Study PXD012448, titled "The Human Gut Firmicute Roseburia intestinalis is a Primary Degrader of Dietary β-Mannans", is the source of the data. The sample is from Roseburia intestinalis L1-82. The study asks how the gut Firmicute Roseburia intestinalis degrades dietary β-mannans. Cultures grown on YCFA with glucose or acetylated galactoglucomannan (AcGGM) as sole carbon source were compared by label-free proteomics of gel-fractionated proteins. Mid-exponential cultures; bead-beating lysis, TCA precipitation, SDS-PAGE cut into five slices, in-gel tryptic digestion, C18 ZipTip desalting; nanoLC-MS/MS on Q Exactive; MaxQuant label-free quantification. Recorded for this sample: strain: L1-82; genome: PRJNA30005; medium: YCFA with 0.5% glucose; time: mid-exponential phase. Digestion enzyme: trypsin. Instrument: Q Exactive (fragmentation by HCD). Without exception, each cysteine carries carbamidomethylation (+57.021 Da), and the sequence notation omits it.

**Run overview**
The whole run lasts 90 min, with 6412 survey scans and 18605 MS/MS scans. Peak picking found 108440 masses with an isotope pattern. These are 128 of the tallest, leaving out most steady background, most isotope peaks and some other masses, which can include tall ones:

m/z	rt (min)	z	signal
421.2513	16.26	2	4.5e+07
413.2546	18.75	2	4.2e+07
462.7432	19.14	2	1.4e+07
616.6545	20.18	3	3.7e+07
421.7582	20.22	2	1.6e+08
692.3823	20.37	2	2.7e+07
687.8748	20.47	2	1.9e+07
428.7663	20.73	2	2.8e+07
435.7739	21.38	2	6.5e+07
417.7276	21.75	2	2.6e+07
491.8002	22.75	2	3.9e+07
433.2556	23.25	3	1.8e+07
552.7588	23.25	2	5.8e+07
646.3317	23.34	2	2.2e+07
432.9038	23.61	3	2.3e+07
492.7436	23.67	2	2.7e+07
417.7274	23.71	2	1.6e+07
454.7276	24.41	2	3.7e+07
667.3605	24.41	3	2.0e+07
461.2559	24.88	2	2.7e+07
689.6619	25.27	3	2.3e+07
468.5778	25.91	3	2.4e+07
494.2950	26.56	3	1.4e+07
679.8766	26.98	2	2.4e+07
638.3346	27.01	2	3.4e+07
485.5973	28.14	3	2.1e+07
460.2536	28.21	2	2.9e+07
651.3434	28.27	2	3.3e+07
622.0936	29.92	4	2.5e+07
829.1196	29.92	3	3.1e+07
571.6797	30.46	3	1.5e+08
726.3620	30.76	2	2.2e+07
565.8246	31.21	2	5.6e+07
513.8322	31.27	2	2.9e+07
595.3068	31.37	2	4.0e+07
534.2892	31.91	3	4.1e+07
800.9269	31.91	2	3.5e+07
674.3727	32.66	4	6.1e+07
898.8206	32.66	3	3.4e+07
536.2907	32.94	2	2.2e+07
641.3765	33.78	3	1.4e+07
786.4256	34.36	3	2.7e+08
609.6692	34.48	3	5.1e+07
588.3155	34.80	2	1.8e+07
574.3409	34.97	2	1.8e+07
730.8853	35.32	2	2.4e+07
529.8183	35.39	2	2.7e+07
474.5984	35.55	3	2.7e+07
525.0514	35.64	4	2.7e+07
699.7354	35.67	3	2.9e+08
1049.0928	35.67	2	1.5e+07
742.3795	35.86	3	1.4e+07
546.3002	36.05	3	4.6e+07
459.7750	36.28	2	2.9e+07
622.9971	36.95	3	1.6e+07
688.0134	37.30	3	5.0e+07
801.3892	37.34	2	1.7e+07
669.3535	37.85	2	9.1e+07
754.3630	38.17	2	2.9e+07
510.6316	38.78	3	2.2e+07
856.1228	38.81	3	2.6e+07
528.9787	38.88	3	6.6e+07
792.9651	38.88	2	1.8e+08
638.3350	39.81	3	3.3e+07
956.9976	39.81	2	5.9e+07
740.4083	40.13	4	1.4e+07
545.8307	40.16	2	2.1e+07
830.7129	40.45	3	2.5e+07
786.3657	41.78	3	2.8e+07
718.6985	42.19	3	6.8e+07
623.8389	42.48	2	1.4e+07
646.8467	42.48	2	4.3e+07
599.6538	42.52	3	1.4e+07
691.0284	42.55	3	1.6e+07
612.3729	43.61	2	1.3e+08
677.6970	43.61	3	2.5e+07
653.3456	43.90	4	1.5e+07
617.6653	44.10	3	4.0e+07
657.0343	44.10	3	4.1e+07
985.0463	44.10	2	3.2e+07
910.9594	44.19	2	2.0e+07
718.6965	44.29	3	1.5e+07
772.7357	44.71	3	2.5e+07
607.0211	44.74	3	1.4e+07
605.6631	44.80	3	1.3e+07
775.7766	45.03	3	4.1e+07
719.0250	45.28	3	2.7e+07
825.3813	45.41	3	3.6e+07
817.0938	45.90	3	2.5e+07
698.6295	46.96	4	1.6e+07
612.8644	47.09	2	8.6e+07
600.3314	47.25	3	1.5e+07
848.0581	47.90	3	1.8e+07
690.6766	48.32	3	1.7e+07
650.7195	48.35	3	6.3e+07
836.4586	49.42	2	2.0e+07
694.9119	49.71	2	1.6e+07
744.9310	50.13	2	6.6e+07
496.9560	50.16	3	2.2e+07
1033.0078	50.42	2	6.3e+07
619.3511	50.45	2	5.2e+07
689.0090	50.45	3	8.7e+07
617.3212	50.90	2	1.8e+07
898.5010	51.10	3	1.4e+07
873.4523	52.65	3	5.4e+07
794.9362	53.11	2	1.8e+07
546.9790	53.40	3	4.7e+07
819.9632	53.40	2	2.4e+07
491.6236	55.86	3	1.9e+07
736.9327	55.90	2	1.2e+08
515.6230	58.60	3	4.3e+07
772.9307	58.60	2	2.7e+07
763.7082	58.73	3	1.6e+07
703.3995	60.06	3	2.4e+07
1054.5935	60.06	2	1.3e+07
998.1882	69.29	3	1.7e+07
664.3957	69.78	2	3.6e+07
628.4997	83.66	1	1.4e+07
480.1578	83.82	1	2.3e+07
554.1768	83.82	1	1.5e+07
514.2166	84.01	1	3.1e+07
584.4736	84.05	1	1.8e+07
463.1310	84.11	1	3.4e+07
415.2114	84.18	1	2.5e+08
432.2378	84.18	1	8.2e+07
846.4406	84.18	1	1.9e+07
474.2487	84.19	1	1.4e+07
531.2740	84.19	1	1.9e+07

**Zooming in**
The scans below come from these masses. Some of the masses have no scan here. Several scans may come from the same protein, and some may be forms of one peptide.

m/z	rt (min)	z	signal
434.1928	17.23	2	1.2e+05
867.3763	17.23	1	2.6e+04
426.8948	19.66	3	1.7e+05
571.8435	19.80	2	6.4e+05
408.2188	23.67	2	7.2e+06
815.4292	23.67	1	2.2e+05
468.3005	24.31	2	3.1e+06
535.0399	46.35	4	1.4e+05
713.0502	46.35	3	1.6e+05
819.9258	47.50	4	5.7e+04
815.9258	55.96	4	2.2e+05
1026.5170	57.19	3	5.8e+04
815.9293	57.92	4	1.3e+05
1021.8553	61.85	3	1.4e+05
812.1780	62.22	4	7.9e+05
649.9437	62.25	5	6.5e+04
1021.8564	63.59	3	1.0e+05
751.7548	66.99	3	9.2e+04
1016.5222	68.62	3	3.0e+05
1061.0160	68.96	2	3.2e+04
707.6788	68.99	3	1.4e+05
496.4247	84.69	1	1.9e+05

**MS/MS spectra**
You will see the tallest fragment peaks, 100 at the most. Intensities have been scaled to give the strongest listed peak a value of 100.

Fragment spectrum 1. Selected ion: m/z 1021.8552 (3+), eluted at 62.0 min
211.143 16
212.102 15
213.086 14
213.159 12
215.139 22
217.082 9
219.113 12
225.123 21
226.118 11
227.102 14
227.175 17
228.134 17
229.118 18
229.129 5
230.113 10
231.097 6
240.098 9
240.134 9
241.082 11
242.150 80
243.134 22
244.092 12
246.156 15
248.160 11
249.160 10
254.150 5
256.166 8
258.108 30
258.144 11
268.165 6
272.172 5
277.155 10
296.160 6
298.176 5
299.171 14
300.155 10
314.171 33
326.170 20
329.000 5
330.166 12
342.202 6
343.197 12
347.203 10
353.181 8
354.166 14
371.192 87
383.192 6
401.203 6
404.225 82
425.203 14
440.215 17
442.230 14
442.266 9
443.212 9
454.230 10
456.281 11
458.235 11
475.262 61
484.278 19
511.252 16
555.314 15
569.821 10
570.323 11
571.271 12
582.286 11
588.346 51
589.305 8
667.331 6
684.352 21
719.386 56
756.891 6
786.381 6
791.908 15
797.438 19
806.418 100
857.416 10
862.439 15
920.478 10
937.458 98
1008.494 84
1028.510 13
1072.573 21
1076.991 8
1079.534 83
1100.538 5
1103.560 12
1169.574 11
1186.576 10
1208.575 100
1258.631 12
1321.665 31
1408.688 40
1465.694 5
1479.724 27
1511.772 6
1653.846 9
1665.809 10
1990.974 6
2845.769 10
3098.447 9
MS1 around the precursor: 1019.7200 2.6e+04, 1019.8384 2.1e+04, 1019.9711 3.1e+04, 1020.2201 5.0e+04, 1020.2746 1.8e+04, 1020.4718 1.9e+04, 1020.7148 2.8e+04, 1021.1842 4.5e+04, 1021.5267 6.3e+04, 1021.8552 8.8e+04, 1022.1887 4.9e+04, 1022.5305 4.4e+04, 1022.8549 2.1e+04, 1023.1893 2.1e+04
Best hit: LQEIAELKM(ox)PDLNAASLEAAMSMIAGTAR via the M+2 peak (confident, 99%)
Peak identities:
mz,ion
246.156,y2
347.203,y3
404.225,y4
475.262,y5
588.346,y6
719.386,y7
806.418,y8
937.458,y9
1008.494,y10
1079.534,y11
1208.575,y12
1321.665,y13
1408.688,y14
1479.724,y15
242.150,b2
371.192,b3
484.278,b4
555.314,b5
684.352,b6
797.438,b7
1072.573,b9
1511.772,b13
791.908,b14++
1653.846,b15
229.129,y2-NH3
458.235,y5-NH3
225.123,b2-NH3
353.181,b3-H2O
354.166,b3-NH3
667.331,b6-NH3
862.439,b16-NH3++
343.197,a3
456.281,a4
212.102,int. AAS-H2O
213.086,int. PD
215.139,int. EI-CO
228.134,int. LN
229.118,int. DL
230.113,int. AAS
240.098,int. QE-H2O
243.134,int. EI
258.108,int. QE
296.160,int. EIA-H2O
299.171,int. LNA
314.171,int. EIA
326.170,int. PDL
330.166,int. SLE
401.203,int. ASLE
440.215,int. PDLN
442.230,int. QEIA
442.266,int. AELK
443.212,int. EIAE
511.252,int. PDLNA
582.286,int. PDLNAA

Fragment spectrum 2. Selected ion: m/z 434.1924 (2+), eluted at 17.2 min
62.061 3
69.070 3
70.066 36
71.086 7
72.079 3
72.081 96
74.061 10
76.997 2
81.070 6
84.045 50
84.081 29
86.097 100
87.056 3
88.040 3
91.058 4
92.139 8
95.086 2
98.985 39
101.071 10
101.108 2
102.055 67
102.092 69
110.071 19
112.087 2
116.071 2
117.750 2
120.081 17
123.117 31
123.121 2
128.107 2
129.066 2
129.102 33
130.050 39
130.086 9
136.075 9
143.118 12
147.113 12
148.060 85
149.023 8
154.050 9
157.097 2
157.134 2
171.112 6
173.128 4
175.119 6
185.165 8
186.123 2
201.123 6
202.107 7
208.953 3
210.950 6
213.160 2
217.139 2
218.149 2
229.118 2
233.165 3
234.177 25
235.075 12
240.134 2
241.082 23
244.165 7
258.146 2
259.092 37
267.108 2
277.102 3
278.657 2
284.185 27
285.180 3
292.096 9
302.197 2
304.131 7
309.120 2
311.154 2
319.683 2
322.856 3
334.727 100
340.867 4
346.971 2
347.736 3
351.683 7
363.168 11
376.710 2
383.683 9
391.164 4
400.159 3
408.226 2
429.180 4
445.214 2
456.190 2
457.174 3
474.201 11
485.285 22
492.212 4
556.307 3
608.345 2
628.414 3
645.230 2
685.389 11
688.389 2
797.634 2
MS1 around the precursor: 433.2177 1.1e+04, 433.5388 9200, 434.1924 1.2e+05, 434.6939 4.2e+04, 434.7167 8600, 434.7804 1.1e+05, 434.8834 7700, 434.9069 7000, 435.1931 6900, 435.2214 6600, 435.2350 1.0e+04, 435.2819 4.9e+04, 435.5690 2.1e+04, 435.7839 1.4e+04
Best hit: SM(ox)GVTVEE (confident, 99%)
Peak identities:
mz,ion
148.060,y1
277.102,y2
235.075,b2
292.096,b3
391.164,b4
492.212,b5
130.050,y1-H2O
259.092,y2-H2O
474.201,b5-H2O
363.168,a4
240.134,int. GVT-H2O
258.146,int. GVT
304.131,int. M(ox)GV
72.081,imm V
74.061,imm T
84.045,imm E-H2O
102.055,imm E

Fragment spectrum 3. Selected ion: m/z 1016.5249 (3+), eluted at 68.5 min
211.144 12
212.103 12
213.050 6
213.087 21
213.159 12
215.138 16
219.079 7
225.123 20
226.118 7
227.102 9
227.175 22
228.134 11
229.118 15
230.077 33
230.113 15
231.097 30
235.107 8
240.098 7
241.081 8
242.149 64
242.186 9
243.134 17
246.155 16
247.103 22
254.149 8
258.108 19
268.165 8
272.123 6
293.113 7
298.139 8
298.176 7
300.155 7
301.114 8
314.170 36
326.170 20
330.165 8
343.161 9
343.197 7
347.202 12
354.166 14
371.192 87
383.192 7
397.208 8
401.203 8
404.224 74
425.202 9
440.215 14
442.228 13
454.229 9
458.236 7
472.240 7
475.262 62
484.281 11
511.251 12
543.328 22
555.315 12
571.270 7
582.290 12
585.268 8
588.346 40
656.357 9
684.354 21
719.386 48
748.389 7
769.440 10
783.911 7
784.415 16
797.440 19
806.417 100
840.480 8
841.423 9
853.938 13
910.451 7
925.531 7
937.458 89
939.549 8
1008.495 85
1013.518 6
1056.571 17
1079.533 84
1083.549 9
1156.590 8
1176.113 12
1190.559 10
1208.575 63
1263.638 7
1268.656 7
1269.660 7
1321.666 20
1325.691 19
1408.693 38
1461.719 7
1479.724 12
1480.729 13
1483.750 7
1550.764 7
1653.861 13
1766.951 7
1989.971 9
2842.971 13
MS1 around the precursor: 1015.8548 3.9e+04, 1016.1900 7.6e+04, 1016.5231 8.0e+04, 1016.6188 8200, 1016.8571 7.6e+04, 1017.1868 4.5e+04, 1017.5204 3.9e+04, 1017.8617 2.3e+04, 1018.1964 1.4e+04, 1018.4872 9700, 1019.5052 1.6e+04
Best hit: LQEIAELKMPDLNAASLEAAMSMIAGTAR via the M+2 peak (confident, 99%)
Peak identities:
mz,ion
246.155,y2
347.202,y3
404.224,y4
475.262,y5
588.346,y6
719.386,y7
806.417,y8
937.458,y9
1008.495,y10
1079.533,y11
1208.575,y12
1321.666,y13
1408.693,y14
1479.724,y15
1550.764,y16
1989.971,y20
242.149,b2
371.192,b3
484.281,b4
555.315,b5
684.354,b6
797.440,b7
925.531,b8
1056.571,b9
1268.656,b11
748.389,b13++
783.911,b14++
458.236,y5-NH3
1190.559,y12-H2O
1461.719,y15-H2O
225.123,b2-NH3
354.166,b3-NH3
853.938,b16-H2O++
343.197,a3
656.357,a6
769.440,a7
212.103,int. AAS-H2O
213.087,int. PD
215.138,int. EI-CO
219.079,int. MS
228.134,int. LN
229.118,int. DL
230.113,int. AAS
240.098,int. QE-H2O
242.186,int. LK
243.134,int. EI
258.108,int. QE
272.123,int. EAA
314.170,int. EIA
326.170,int. PDL
330.165,int. SLE
343.161,int. DLN
401.203,int. ASLE
440.215,int. PDLN
442.228,int. QEIA
511.251,int. PDLNA
582.290,int. PDLNAA
784.415,b14++ iso1
1269.660,b11 iso1
1480.729,y15 iso1

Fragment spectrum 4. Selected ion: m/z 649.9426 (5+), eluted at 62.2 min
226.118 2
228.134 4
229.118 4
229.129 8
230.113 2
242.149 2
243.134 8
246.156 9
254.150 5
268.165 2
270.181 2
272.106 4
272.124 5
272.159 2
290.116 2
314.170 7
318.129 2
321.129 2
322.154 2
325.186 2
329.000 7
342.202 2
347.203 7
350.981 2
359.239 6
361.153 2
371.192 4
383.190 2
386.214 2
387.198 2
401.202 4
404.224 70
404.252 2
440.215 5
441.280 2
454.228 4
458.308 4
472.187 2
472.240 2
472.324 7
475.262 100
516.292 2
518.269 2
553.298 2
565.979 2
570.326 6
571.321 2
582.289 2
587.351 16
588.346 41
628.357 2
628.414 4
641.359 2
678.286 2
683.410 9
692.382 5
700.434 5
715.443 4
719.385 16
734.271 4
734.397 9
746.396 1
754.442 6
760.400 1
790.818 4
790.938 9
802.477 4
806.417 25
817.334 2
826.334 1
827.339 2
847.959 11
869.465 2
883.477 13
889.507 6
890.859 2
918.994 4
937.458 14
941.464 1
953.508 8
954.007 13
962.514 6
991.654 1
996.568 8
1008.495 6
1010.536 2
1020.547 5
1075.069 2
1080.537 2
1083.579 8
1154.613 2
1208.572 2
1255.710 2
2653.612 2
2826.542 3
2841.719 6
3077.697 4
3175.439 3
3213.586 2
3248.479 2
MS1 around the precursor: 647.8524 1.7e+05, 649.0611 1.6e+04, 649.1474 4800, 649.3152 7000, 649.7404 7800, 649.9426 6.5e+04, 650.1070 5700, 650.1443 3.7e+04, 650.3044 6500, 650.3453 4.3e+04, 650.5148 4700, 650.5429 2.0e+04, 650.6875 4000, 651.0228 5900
Best hit: AKLQEIAELKMPDLNAASLEAAMSMIAGTAR via the M+1 peak (confident, 99%)
Peak identities:
mz,ion
246.156,y2
347.203,y3
404.224,y4
475.262,y5
588.346,y6
719.385,y7
806.417,y8
937.458,y9
1008.495,y10
1208.572,y12
441.280,b4
570.326,b5
683.410,b6
754.442,b7
996.568,b9
1255.710,b11
628.357,b11++
734.397,b13++
790.938,b14++
847.959,b15++
918.994,b17++
962.514,b18++
1083.579,b20++
746.396,b21+++
1154.613,b22++
229.129,y2-NH3
386.214,y4-H2O
387.198,y4-NH3
571.321,y6-NH3
553.298,b5-NH3
953.508,b18-H2O++
954.007,b18-NH3++
1010.536,b19-NH3++
1075.069,b20-NH3++
228.134,int. LN
229.118,int. DL
230.113,int. AAS
242.149,int. LQ
243.134,int. EI
254.150,int. ASL-H2O
272.106,int. AMS-H2O
272.124,int. EAA
272.159,int. ASL
290.116,int. AMS
314.170,int. EIA
361.153,int. AAMS
371.192,int. LQE
401.202,int. ASLE
440.215,int. PDLN
582.289,int. PDLNAA

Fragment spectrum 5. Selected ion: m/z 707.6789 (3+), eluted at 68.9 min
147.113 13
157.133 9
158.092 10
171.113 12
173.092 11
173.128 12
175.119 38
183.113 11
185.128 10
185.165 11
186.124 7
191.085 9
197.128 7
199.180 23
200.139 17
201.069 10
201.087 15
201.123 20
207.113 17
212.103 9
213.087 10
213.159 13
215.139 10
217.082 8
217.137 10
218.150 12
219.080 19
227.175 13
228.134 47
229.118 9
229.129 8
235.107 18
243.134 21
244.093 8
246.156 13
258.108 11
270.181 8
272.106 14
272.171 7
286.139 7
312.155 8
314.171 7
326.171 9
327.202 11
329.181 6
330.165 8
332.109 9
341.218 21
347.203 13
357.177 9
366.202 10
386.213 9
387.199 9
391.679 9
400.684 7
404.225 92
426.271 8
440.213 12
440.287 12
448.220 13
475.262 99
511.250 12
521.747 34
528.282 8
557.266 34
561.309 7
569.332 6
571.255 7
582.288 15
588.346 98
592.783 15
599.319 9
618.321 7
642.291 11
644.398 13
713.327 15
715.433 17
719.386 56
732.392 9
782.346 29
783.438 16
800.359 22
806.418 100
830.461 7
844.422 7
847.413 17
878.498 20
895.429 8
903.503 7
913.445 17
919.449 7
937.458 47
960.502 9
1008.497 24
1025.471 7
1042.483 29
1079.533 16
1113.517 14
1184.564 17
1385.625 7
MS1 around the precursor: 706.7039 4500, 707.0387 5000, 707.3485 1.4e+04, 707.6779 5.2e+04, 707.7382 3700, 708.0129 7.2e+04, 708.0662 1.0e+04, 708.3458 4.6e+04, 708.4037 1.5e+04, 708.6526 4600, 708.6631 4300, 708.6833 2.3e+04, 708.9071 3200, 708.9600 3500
Best hit: MPDLNAASLEAAMSMIAGTAR (confident, 98%)
Peak identities:
mz,ion
175.119,y1
246.156,y2
347.203,y3
404.225,y4
475.262,y5
588.346,y6
719.386,y7
806.418,y8
937.458,y9
1008.497,y10
1079.533,y11
571.255,b5
642.291,b6
713.327,b7
800.359,b8
913.445,b9
1042.483,b10
1113.517,b11
1184.564,b12
158.092,y1-NH3
229.129,y2-NH3
386.213,y4-H2O
387.199,y4-NH3
919.449,y9-H2O
782.346,b8-H2O
895.429,b9-H2O
157.133,int. IA-CO
173.092,int. TA
173.128,int. SL-CO
183.113,int. SL-H2O
185.128,int. IA
191.085,int. MS-CO
201.069,int. MS-H2O
201.087,int. EA
201.123,int. SL
213.087,int. PD
215.139,int. LE-CO
219.080,int. MS
229.118,int. DL
243.134,int. LE
312.155,int. SLE-H2O
314.171,int. LEA
326.171,int. PDL
330.165,int. SLE
440.213,int. PDLN
511.250,int. PDLNA
582.288,int. PDLNAA
Probably co-isolated: INIVVPTGNFGNILAAFYAK (3+, m/z 708.06): y1 147.113, y2 218.150, b2 228.134, b3 341.218, b4 440.287, y4 528.282, y5 599.319, y7 783.438

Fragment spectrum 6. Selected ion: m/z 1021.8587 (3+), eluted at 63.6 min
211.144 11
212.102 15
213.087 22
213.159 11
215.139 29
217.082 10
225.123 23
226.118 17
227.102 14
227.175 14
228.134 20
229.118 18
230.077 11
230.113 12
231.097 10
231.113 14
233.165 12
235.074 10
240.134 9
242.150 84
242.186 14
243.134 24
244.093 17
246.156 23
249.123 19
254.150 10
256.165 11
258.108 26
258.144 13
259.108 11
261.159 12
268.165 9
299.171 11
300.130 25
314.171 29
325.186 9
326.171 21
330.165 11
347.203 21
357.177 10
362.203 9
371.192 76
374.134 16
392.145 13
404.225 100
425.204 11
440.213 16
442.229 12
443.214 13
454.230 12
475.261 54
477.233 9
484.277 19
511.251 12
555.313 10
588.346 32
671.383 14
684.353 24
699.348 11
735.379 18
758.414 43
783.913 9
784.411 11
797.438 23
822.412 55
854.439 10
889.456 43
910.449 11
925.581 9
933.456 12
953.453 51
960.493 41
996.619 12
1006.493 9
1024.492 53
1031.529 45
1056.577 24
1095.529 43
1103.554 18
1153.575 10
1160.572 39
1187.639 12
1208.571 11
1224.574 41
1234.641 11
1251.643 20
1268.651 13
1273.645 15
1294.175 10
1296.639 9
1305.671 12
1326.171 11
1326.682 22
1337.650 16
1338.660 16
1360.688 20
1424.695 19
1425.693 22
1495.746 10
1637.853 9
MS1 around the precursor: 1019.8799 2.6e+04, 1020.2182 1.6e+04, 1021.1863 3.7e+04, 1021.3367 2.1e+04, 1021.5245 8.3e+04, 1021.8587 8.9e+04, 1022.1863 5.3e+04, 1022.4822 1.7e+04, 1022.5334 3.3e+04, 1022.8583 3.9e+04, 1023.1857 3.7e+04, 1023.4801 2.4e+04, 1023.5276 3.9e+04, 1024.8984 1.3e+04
Best hit: LQEIAELKMPDLNAASLEAAMSM(ox)IAGTAR via the M+2 peak (confident, 99%)
Peak identities:
mz,ion
246.156,y2
347.203,y3
404.225,y4
475.261,y5
588.346,y6
735.379,y7
822.412,y8
953.453,y9
477.233,y9++
1024.492,y10
1095.529,y11
1224.574,y12
1337.650,y13
1424.695,y14
242.150,b2
371.192,b3
484.277,b4
555.313,b5
684.353,b6
797.438,b7
1056.577,b9
1268.651,b11
783.913,b14++
1637.853,b15
671.383,y7-CH4SO
758.414,y8-CH4SO
889.456,y9-CH4SO
960.493,y10-CH4SO
1031.529,y11-CH4SO
1160.572,y12-CH4SO
1360.688,y14-CH4SO
225.123,b2-NH3
854.439,b16-NH3++
212.102,int. AAS-H2O
213.087,int. PD
215.139,int. EI-CO
228.134,int. LN
229.118,int. DL
230.113,int. AAS
235.074,int. SM(ox)
242.186,int. LK
243.134,int. EI
258.108,int. QE
299.171,int. LNA
314.171,int. EIA
326.171,int. PDL
330.165,int. SLE
440.213,int. PDLN
442.229,int. QEIA
443.214,int. EIAE
511.251,int. PDLNA
784.411,b14++ iso1
1338.660,y13 iso1
1425.693,y14 iso1

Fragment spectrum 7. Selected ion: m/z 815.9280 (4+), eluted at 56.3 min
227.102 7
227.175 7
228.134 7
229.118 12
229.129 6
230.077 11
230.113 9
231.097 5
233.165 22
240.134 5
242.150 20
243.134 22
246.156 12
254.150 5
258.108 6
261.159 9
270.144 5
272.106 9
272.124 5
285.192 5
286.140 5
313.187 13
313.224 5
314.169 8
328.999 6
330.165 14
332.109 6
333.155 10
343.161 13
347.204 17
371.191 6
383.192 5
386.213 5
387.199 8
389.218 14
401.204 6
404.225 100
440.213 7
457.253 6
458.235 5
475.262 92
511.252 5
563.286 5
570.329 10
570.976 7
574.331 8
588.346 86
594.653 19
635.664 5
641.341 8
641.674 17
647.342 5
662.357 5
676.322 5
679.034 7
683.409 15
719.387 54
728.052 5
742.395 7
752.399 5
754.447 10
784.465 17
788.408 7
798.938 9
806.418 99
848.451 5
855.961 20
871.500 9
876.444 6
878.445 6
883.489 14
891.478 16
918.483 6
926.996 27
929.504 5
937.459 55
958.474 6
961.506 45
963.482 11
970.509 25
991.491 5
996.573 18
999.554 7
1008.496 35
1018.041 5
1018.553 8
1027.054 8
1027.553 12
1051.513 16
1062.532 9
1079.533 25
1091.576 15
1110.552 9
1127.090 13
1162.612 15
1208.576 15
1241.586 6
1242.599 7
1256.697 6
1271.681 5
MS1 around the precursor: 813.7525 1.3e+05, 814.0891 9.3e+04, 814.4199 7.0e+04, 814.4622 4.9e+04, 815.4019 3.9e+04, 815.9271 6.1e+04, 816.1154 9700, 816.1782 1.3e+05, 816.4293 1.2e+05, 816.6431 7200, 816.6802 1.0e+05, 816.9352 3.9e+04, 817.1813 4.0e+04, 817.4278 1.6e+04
Relative to scan 5, the neutral mass is about 1139.67 Da heavier. Recurring here: that scan's y4, y5, y6, y7, y8, y9, y10 and y11.
Best hit: AKLQEIAELKM(ox)PDLNAASLEAAMSMIAGTAR (confident, 99%)
Peak identities:
mz,ion
246.156,y2
347.204,y3
404.225,y4
475.262,y5
588.346,y6
719.387,y7
806.418,y8
937.459,y9
1008.496,y10
1079.533,y11
1208.576,y12
313.224,b3
570.329,b5
683.409,b6
754.447,b7
883.489,b8
996.573,b9
742.395,b13++
798.938,b14++
855.961,b15++
570.976,b15+++
891.478,b16++
594.653,b16+++
926.996,b17++
970.509,b18++
647.342,b18+++
1027.054,b19++
1091.576,b20++
728.052,b20+++
1127.090,b21++
1162.612,b22++
229.129,y2-NH3
386.213,y4-H2O
387.199,y4-NH3
457.253,y5-H2O
458.235,y5-NH3
788.408,y8-H2O
918.483,b17-NH3++
961.506,b18-H2O++
1018.041,b19-H2O++
228.134,int. LN
229.118,int. DL
230.113,int. AAS
242.150,int. LQ
243.134,int. EI
258.108,int. QE
272.124,int. EAA
314.169,int. EIA
330.165,int. SLE
343.161,int. DLN
371.191,int. LQE
401.204,int. ASLE
440.213,int. PDLN
511.252,int. PDLNA
1027.553,b19++ iso1

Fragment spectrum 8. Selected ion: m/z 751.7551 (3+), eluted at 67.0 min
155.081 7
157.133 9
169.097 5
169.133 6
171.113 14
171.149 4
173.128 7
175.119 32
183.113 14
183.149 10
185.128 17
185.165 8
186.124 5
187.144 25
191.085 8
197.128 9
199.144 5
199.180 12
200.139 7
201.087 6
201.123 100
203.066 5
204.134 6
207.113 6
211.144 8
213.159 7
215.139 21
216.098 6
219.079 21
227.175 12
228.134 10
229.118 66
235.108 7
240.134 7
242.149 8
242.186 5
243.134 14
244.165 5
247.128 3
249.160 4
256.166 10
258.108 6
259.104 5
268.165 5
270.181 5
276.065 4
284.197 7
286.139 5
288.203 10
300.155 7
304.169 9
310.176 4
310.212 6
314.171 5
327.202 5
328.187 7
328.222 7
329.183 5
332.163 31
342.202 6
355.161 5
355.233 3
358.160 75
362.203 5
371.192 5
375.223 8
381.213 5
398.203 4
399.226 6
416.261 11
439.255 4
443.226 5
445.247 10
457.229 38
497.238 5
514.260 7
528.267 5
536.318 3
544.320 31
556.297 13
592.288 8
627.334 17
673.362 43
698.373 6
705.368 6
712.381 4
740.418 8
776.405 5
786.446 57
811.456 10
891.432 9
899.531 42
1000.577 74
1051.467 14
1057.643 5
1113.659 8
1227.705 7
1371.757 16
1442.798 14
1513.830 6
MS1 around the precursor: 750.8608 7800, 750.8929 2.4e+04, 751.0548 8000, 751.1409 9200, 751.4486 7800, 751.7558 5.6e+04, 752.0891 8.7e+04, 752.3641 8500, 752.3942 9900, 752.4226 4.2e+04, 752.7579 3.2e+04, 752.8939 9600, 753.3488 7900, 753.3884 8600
Best hit: DIEVVALAAGSNITLLEQQIR (confident, 99%)
Peak identities:
mz,ion
175.119,y1
288.203,y2
416.261,y3
544.320,y4
673.362,y5
786.446,y6
899.531,y7
1000.577,y8
1113.659,y9
1227.705,y10
1371.757,y12
1442.798,y13
1513.830,y14
229.118,b2
358.160,b3
457.229,b4
556.297,b5
627.334,b6
740.418,b7
811.456,b8
201.123,a2
157.133,int. AL-CO
171.113,int. VA
171.149,int. VV-CO
185.128,int. AL
187.144,int. IT-CO
197.128,int. IT-H2O
199.144,int. VV
199.180,int. LL-CO
200.139,int. NI-CO
215.139,int. IT
216.098,int. AGS
227.175,int. LL
228.134,int. NI
242.149,int. QI
243.134,int. IE
256.166,int. ALA
258.108,int. EQ
259.104,int. GSN
270.181,int. VVA
284.197,int. VAL
310.176,int. EVV-H2O
310.212,int. ITL-H2O
327.202,int. ALAA
328.187,int. EVV
328.222,int. ITL
329.183,int. NIT
342.202,int. IEV
355.233,int. VALA
371.192,int. LEQ
399.226,int. EVVA

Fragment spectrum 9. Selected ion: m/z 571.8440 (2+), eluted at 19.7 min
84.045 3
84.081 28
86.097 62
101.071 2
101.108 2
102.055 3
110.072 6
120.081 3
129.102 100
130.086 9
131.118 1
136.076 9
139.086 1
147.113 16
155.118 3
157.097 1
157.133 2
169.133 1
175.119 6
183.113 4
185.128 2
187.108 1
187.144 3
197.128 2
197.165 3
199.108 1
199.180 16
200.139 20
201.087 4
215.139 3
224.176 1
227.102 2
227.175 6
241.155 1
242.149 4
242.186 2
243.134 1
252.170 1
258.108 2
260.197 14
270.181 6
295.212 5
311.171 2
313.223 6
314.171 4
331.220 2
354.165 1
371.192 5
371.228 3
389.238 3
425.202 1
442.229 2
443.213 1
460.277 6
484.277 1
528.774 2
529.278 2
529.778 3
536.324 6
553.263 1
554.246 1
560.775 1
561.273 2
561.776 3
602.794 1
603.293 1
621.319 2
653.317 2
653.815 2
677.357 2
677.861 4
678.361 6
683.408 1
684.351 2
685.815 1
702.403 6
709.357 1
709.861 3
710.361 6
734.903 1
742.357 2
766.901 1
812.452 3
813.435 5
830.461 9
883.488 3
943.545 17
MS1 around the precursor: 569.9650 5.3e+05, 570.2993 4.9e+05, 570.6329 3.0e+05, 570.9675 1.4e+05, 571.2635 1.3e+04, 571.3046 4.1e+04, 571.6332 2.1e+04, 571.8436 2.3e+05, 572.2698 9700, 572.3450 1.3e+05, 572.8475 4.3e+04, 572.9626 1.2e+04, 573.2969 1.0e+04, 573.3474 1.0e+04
Compared with scan 7, this peptide measures about 2118.01 Da lighter. Shared peaks include scan 7's b3, b6 and b8.
Best hit: AKLQEIAELK (confident, 99%)
Peak identities:
mz,ion
147.113,y1
260.197,y2
389.238,y3
460.277,y4
702.403,y6
830.461,y7
943.545,y8
536.324,y9++
200.139,b2
313.223,b3
683.408,b6
883.488,b8
129.102,y1-H2O
130.086,y1-NH3
242.186,y2-H2O
371.228,y3-H2O
812.452,y7-H2O
813.435,y7-NH3
183.113,b2-NH3
295.212,b3-H2O
314.171,int. EIA
371.192,int. LQE
442.229,int. QEIA
443.213,int. EIAE
484.277,int. LQEI
84.045,imm E-H2O
84.081,imm K-NH3
86.097,imm L/I
101.071,imm Q
101.108,imm K
102.055,imm E

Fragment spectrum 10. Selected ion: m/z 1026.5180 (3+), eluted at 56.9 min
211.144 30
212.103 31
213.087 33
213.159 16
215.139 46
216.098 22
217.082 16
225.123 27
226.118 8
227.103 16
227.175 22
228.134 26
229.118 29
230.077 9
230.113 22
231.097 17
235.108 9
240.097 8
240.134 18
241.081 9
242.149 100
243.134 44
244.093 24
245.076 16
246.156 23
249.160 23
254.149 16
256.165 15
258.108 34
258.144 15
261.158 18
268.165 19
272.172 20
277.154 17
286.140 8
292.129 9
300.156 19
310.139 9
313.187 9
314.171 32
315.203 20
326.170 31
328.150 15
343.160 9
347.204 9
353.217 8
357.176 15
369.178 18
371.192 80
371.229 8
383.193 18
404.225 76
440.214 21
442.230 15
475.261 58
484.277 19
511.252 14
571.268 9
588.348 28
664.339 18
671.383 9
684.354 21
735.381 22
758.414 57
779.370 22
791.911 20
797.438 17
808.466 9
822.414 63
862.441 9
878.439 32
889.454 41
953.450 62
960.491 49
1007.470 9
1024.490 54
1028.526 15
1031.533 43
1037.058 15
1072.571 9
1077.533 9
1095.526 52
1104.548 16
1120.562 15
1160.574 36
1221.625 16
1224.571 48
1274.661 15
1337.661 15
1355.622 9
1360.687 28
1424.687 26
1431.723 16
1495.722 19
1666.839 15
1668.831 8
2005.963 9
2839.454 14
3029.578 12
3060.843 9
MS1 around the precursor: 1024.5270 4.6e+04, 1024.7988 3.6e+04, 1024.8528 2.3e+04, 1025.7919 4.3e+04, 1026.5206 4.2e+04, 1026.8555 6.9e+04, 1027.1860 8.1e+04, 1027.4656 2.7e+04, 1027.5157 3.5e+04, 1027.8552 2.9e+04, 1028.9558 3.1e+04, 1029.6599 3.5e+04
Against scan 7, this peptide measures about 183.15 Da lighter. The peaks in common include that scan's y2, y3, y4, y5 and y6.
Best hit: LQEIAELKM(ox)PDLNAASLEAAMSM(ox)IAGTAR (confident, 99%)
Peak identities:
mz,ion
246.156,y2
347.204,y3
404.225,y4
475.261,y5
588.348,y6
735.381,y7
822.414,y8
953.450,y9
1024.490,y10
1095.526,y11
1224.571,y12
1337.661,y13
1424.687,y14
1495.722,y15
2005.963,y20
242.149,b2
371.192,b3
484.277,b4
684.354,b6
797.438,b7
1072.571,b9
791.911,b14++
671.383,y7-CH4SO
758.414,y8-CH4SO
889.454,y9-CH4SO
960.491,y10-CH4SO
1007.470,y10-NH3
1031.533,y11-CH4SO
1160.574,y12-CH4SO
1360.687,y14-CH4SO
1431.723,y15-CH4SO
225.123,b2-NH3
212.103,int. AAS-H2O
230.113,int. AAS
314.171,int. EIA
326.170,int. PDL
343.160,int. DLN
353.217,int. ELK-H2O
371.229,int. ELK
440.214,int. PDLN
442.230,int. QEIA
511.252,int. PDLNA

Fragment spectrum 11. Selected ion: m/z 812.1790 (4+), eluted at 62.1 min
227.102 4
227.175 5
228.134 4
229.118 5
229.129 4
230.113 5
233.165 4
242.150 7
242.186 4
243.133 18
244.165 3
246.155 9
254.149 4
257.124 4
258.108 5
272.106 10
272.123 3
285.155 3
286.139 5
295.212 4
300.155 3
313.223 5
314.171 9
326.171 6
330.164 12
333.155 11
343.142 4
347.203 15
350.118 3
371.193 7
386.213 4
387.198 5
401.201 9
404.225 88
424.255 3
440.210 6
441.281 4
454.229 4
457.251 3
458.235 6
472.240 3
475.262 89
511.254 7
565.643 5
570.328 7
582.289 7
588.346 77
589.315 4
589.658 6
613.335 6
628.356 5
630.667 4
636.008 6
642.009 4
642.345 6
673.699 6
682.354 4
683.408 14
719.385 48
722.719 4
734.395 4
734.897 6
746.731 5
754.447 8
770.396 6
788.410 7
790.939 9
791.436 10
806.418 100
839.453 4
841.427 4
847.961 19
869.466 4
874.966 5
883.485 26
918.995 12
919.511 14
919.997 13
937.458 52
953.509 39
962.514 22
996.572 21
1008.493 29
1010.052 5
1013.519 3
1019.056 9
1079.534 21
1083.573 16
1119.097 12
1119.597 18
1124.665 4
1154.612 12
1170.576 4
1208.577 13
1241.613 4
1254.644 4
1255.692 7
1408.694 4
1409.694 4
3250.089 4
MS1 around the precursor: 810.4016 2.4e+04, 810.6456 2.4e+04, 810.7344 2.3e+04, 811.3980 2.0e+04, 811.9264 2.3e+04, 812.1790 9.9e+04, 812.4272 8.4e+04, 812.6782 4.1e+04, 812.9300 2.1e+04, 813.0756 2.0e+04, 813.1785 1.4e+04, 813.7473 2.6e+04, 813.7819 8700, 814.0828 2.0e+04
Best hit: AKLQEIAELKMPDLNAASLEAAMSMIAGTAR via the M+1 peak (confident, 99%)
Peak identities:
mz,ion
246.155,y2
347.203,y3
404.225,y4
475.262,y5
588.346,y6
719.385,y7
806.418,y8
937.458,y9
1008.493,y10
1079.534,y11
1208.577,y12
1408.694,y14
313.223,b3
441.281,b4
570.328,b5
683.408,b6
754.447,b7
883.485,b8
996.572,b9
1124.665,b10
628.356,b11++
734.395,b13++
790.939,b14++
847.961,b15++
565.643,b15+++
918.995,b17++
962.514,b18++
642.009,b18+++
1019.056,b19++
1083.573,b20++
722.719,b20+++
1119.097,b21++
1154.612,b22++
229.129,y2-NH3
386.213,y4-H2O
387.198,y4-NH3
457.251,y5-H2O
458.235,y5-NH3
788.410,y8-H2O
295.212,b3-H2O
424.255,b4-NH3
839.453,b15-NH3++
874.966,b16-NH3++
953.509,b18-H2O++
1010.052,b19-H2O++
1254.644,b24-H2O++
228.134,int. LN
229.118,int. DL
230.113,int. AAS
242.150,int. LQ
242.186,int. KL
243.133,int. EI
257.124,int. NAA
258.108,int. QE
272.123,int. EAA
314.171,int. EIA
326.171,int. PDL
330.164,int. SLE
350.118,int. MSM
371.193,int. LQE
401.201,int. ASLE
440.210,int. PDLN
511.254,int. PDLNA
582.289,int. PDLNAA
642.345,b18+++ iso1
734.897,b13++ iso1
791.436,b14++ iso1
1119.597,b21++ iso1
1409.694,y14 iso1

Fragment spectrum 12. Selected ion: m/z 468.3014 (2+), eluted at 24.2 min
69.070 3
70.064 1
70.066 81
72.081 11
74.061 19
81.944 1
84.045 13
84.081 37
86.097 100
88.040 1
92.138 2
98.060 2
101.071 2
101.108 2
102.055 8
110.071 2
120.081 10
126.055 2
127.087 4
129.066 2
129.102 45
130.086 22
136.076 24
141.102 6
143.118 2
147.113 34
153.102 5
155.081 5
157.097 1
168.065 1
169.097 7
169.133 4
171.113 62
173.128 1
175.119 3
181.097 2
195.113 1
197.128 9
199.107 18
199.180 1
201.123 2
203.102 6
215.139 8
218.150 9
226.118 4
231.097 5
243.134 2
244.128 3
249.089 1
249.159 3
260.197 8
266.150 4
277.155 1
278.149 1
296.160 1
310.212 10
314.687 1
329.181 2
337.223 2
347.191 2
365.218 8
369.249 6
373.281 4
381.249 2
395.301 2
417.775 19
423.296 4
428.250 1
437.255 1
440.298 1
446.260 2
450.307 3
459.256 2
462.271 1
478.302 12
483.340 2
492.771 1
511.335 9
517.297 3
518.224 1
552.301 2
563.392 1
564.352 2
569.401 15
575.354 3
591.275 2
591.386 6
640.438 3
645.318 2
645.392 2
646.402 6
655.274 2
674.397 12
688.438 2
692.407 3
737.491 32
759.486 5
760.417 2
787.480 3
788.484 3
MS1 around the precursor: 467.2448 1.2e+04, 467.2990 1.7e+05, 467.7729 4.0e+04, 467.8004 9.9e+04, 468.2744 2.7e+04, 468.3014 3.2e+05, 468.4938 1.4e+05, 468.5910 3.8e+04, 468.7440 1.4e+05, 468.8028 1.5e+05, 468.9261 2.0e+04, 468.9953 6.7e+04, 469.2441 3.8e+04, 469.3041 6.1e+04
Best hit: TPPAPVLIK (confident, 99%)
Peak identities:
mz,ion
147.113,y1
260.197,y2
373.281,y3
569.401,y5
640.438,y6
737.491,y7
369.249,y7++
417.775,y8++
199.107,b2
296.160,b3
129.102,y1-H2O
130.086,y1-NH3
181.097,b2-H2O
278.149,b3-H2O
74.061,a1
171.113,a2
141.102,int. PA-CO
169.097,int. PA
169.133,int. PV-CO
195.113,int. PP
197.128,int. PV
266.150,int. PPA
310.212,int. PVL
365.218,int. PAPV
381.249,int. APVL
423.296,int. PVLI
462.271,int. PPAPV
478.302,int. PAPVL
575.354,int. PPAPVL
591.386,int. PAPVLI
70.066,imm P
72.081,imm V
84.081,imm K-NH3
86.097,imm L/I
101.108,imm K
Probably co-isolated: M(ox)TDKYITEIDKAVEAK (4+, m/z 468.49): y2 218.150, b2 249.089, y3 347.191, y4 446.260, y5 517.297, y6 645.392, b5 655.274, y7 760.417

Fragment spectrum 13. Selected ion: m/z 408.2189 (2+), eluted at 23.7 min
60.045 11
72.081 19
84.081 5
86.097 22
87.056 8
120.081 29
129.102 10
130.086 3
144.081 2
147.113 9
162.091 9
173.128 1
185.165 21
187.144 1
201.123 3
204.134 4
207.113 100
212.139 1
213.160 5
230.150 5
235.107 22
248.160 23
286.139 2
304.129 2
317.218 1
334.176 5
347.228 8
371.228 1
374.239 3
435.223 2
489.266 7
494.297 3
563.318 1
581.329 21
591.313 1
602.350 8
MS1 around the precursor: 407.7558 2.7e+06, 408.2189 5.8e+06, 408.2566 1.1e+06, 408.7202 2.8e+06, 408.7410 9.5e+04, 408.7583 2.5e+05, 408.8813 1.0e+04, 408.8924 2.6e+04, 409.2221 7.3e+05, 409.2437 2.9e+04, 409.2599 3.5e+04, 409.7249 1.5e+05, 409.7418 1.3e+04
Best hit: SFSFVTK (confident, 99%)
Peak identities:
mz,ion
147.113,y1
248.160,y2
347.228,y3
494.297,y4
581.329,y5
235.107,b2
129.102,y1-H2O
130.086,y1-NH3
230.150,y2-H2O
563.318,y5-H2O
304.129,b3-H2O
60.045,a1
207.113,a2
173.128,int. VT-CO
201.123,int. VT
334.176,int. SFV
435.223,int. SFVT
72.081,imm V
84.081,imm K-NH3
120.081,imm F

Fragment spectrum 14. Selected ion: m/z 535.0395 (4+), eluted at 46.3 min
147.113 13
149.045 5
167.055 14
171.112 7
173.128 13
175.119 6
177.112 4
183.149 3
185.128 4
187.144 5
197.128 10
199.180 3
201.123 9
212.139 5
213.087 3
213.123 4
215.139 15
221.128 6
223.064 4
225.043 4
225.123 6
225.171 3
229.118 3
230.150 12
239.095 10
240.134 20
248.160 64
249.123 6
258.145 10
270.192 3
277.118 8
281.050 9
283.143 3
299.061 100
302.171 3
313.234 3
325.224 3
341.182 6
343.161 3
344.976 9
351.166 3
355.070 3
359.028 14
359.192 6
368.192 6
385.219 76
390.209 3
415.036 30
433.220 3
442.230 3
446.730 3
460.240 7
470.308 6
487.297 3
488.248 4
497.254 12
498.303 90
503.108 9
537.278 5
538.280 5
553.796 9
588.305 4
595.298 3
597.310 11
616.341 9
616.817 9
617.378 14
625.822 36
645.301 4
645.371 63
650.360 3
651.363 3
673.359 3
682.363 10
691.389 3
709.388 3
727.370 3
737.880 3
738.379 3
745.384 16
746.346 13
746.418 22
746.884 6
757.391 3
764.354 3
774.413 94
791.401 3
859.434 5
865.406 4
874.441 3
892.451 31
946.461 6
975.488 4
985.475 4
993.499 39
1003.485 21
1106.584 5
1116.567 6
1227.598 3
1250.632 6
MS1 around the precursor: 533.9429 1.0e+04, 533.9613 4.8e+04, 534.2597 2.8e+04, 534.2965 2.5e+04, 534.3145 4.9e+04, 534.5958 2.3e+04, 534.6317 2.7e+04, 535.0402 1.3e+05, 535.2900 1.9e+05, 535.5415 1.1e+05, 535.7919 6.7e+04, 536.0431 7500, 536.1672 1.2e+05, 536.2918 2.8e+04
Best hit: RLDLFELGSLTFERPDTK (confident, 99%)
Peak identities:
mz,ion
147.113,y1
248.160,y2
460.240,y4
616.341,y5
745.384,y6
892.451,y7
446.730,y7++
993.499,y8
497.254,y8++
1106.584,y9
553.796,y9++
597.310,y10++
1250.632,y11
625.822,y11++
682.363,y12++
746.884,y13++
270.192,b2
385.219,b3
498.303,b4
645.371,b5
774.413,b6
230.150,y2-H2O
442.230,y4-H2O
727.370,y6-H2O
874.441,y7-H2O
975.488,y8-H2O
488.248,y8-H2O++
588.305,y10-H2O++
616.817,y11-H2O++
673.359,y12-H2O++
737.880,y13-H2O++
368.192,b3-NH3
757.391,b6-NH3
470.308,a4
617.378,a5
746.418,a6
171.112,int. LG
173.128,int. SL-CO
187.144,int. LT-CO
197.128,int. LT-H2O
201.123,int. SL
213.087,int. PD
215.139,int. LT
221.128,int. TF-CO
229.118,int. LD
240.134,int. LGS-H2O
249.123,int. TF
258.145,int. LGS
277.118,int. FE
302.171,int. SLT
359.192,int. GSLT
433.220,int. FER
738.379,y13-H2O++ iso1
Probably co-isolated: IAHCLLLEIFTNR (3+, m/z 533.96): y1 175.119, b2 185.128, y3 390.209, y4 537.278, b5 595.298, y5 650.360

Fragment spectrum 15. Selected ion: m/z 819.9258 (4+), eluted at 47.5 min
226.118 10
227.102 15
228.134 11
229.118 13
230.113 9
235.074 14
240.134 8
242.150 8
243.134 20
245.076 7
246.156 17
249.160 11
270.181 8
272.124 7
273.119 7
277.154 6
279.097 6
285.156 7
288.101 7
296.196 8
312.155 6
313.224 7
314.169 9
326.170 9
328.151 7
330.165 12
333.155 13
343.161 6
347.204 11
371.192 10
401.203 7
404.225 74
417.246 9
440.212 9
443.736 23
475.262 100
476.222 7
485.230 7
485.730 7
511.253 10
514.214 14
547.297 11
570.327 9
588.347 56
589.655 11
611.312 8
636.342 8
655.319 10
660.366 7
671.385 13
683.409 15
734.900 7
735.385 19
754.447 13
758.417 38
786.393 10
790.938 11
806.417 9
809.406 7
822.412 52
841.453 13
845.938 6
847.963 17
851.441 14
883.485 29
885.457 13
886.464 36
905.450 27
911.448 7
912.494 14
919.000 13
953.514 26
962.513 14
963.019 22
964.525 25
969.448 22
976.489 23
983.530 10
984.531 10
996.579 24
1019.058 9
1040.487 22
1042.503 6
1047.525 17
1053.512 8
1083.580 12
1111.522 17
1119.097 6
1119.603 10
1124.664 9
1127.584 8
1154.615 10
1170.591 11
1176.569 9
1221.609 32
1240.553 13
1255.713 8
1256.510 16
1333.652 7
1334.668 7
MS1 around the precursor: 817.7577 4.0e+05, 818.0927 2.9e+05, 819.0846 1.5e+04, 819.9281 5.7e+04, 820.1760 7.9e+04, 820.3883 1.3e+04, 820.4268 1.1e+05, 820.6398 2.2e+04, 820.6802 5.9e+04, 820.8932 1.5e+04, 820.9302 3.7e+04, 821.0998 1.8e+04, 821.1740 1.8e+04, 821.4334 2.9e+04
Relative to scan 7, this peptide measures about 15.99 Da heavier. Shared peaks include that scan's b7, b8, b9, y2, y3, y4, y5 and y6. Moved by the same mass: scan 7's y7 to 735.385, y8 to 822.412.
Best hit: AKLQEIAELKMPDLNAASLEAAM(ox)SM(ox)IAGTAR (confident, 99%)
Peak identities:
mz,ion
246.156,y2
347.204,y3
404.225,y4
475.262,y5
588.347,y6
735.385,y7
822.412,y8
969.448,y9
485.230,y9++
1040.487,y10
1111.522,y11
1240.553,y12
905.450,y18++
313.224,b3
570.327,b5
683.409,b6
754.447,b7
883.485,b8
996.579,b9
1124.664,b10
1255.713,b11
790.938,b14++
847.963,b15++
919.000,b17++
962.513,b18++
1019.058,b19++
1083.580,b20++
1119.097,b21++
1154.615,b22++
671.385,y7-CH4SO
758.417,y8-CH4SO
476.222,y9-H2O++
976.489,y10-CH4SO
1047.525,y11-CH4SO
1176.569,y12-CH4SO
296.196,b3-NH3
277.154,b5-NH3++
953.514,b18-H2O++
228.134,int. LN
229.118,int. DL
230.113,int. AAS
235.074,int. M(ox)S
242.150,int. LQ
243.134,int. EI
272.124,int. EAA
312.155,int. SLE-H2O
314.169,int. EIA
326.170,int. PDL
330.165,int. SLE
343.161,int. DLN
371.192,int. LQE
401.203,int. ASLE
440.212,int. PDLN
511.253,int. PDLNA
485.730,y9++ iso1
963.019,b18++ iso1
1119.603,b21++ iso1

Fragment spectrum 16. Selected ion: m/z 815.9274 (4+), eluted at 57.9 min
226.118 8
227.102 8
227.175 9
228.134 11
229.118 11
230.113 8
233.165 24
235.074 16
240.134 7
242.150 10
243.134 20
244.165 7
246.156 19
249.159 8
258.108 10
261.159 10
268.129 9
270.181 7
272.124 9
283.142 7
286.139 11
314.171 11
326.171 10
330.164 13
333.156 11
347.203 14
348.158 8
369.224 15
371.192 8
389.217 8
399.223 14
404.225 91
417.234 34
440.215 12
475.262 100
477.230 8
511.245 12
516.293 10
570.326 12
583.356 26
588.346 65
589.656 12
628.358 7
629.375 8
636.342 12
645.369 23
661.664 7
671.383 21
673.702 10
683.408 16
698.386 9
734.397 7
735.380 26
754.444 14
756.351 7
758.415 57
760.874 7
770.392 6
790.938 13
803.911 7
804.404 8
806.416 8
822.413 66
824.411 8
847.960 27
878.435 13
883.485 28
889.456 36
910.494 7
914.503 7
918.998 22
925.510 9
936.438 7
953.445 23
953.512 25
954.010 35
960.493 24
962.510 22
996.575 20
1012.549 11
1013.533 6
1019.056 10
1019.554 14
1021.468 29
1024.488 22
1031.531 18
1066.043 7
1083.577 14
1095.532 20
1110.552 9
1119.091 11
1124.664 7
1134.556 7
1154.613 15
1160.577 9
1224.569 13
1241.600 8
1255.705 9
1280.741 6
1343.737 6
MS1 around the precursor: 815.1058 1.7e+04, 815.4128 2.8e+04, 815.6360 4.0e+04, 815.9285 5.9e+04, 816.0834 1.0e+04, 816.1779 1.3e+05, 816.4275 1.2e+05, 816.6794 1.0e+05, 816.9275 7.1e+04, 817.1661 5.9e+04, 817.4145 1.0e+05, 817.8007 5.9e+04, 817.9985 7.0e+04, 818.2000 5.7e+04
Same precursor as scan 7, but 2 min later. A modification may sit on another residue here, which would move the fragments between the two sites. Shared peaks include that scan's b7, b8, b9, y2, y3, y4, y5 and y6.
Best hit: AKLQEIAELKMPDLNAASLEAAMSM(ox)IAGTAR (confident, 99%)
Peak identities:
mz,ion
246.156,y2
347.203,y3
404.225,y4
475.262,y5
588.346,y6
735.380,y7
822.413,y8
953.445,y9
477.230,y9++
1024.488,y10
1095.532,y11
1224.569,y12
570.326,b5
683.408,b6
754.444,b7
883.485,b8
996.575,b9
1124.664,b10
1255.705,b11
628.358,b11++
734.397,b13++
790.938,b14++
847.960,b15++
918.998,b17++
962.510,b18++
1019.056,b19++
1083.577,b20++
1119.091,b21++
1154.613,b22++
671.383,y7-CH4SO
758.415,y8-CH4SO
804.404,y8-H2O
889.456,y9-CH4SO
960.493,y10-CH4SO
1031.531,y11-CH4SO
1160.577,y12-CH4SO
953.512,b18-H2O++
228.134,int. LN
229.118,int. DL
230.113,int. AAS
235.074,int. SM(ox)
242.150,int. LQ
243.134,int. EI
258.108,int. QE
272.124,int. EAA
314.171,int. EIA
326.171,int. PDL
330.164,int. SLE
348.158,int. SM(ox)I
371.192,int. LQE
440.215,int. PDLN
954.010,b18-H2O++ iso1
1019.554,b19++ iso1
Probably co-isolated: AGHPGGSLSAADIFTYLYFEELNIDPKNPK (4+, m/z 816.92): y2 244.165, y5 583.356, y6 698.386, y8 925.510, b12 1021.468, b13 1134.556

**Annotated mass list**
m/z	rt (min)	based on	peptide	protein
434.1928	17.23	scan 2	SM(ox)GVTVEE	rplK
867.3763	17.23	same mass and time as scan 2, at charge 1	SM(ox)GVTVEE	rplK
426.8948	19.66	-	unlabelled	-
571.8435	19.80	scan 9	AKLQEIAELK	rplK
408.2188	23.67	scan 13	SFSFVTK	rplK
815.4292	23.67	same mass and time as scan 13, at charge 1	SFSFVTK	rplK
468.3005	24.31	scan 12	TPPAPVLIK	rplK
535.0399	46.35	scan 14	RLDLFELGSLTFERPDTK	dxr
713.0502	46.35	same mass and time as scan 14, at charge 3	RLDLFELGSLTFERPDTK	dxr
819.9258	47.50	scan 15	AKLQEIAELKMPDLNAASLEAAM(ox)SM(ox)IAGTAR	rplK
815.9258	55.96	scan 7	AKLQEIAELKM(ox)PDLNAASLEAAMSMIAGTAR	rplK
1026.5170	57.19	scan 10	LQEIAELKM(ox)PDLNAASLEAAMSM(ox)IAGTAR	rplK
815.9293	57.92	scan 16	AKLQEIAELKMPDLNAASLEAAMSM(ox)IAGTAR	rplK
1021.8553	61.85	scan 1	LQEIAELKM(ox)PDLNAASLEAAMSMIAGTAR via the M+2 peak	rplK
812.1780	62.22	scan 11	AKLQEIAELKMPDLNAASLEAAMSMIAGTAR via the M+1 peak	rplK
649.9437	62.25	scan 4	AKLQEIAELKMPDLNAASLEAAMSMIAGTAR via the M+1 peak	rplK
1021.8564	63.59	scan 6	LQEIAELKMPDLNAASLEAAMSM(ox)IAGTAR via the M+2 peak	rplK
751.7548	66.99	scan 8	DIEVVALAAGSNITLLEQQIR	dxr
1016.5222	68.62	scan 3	LQEIAELKMPDLNAASLEAAMSMIAGTAR via the M+2 peak	rplK
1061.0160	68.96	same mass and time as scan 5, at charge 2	MPDLNAASLEAAMSMIAGTAR	rplK
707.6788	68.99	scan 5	MPDLNAASLEAAMSMIAGTAR	rplK
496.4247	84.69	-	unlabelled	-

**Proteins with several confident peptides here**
- Scans 1, 2, 3, 4, 5, 6, 7, 9, 10, 11, 12, 13, 15 and 16: 7 peptides of Large ribosomal subunit protein uL11 (rplK, C7G6S6). These scans cover residues 65-80 and 103-141 of its 141 residues.
- Scans 8 and 14: 2 peptides of 1-deoxy-D-xylulose 5-phosphate reductoisomerase (dxr, A0AAQ2UCY2). These scans cover residues 26-46 and 283-300 of its 381 residues.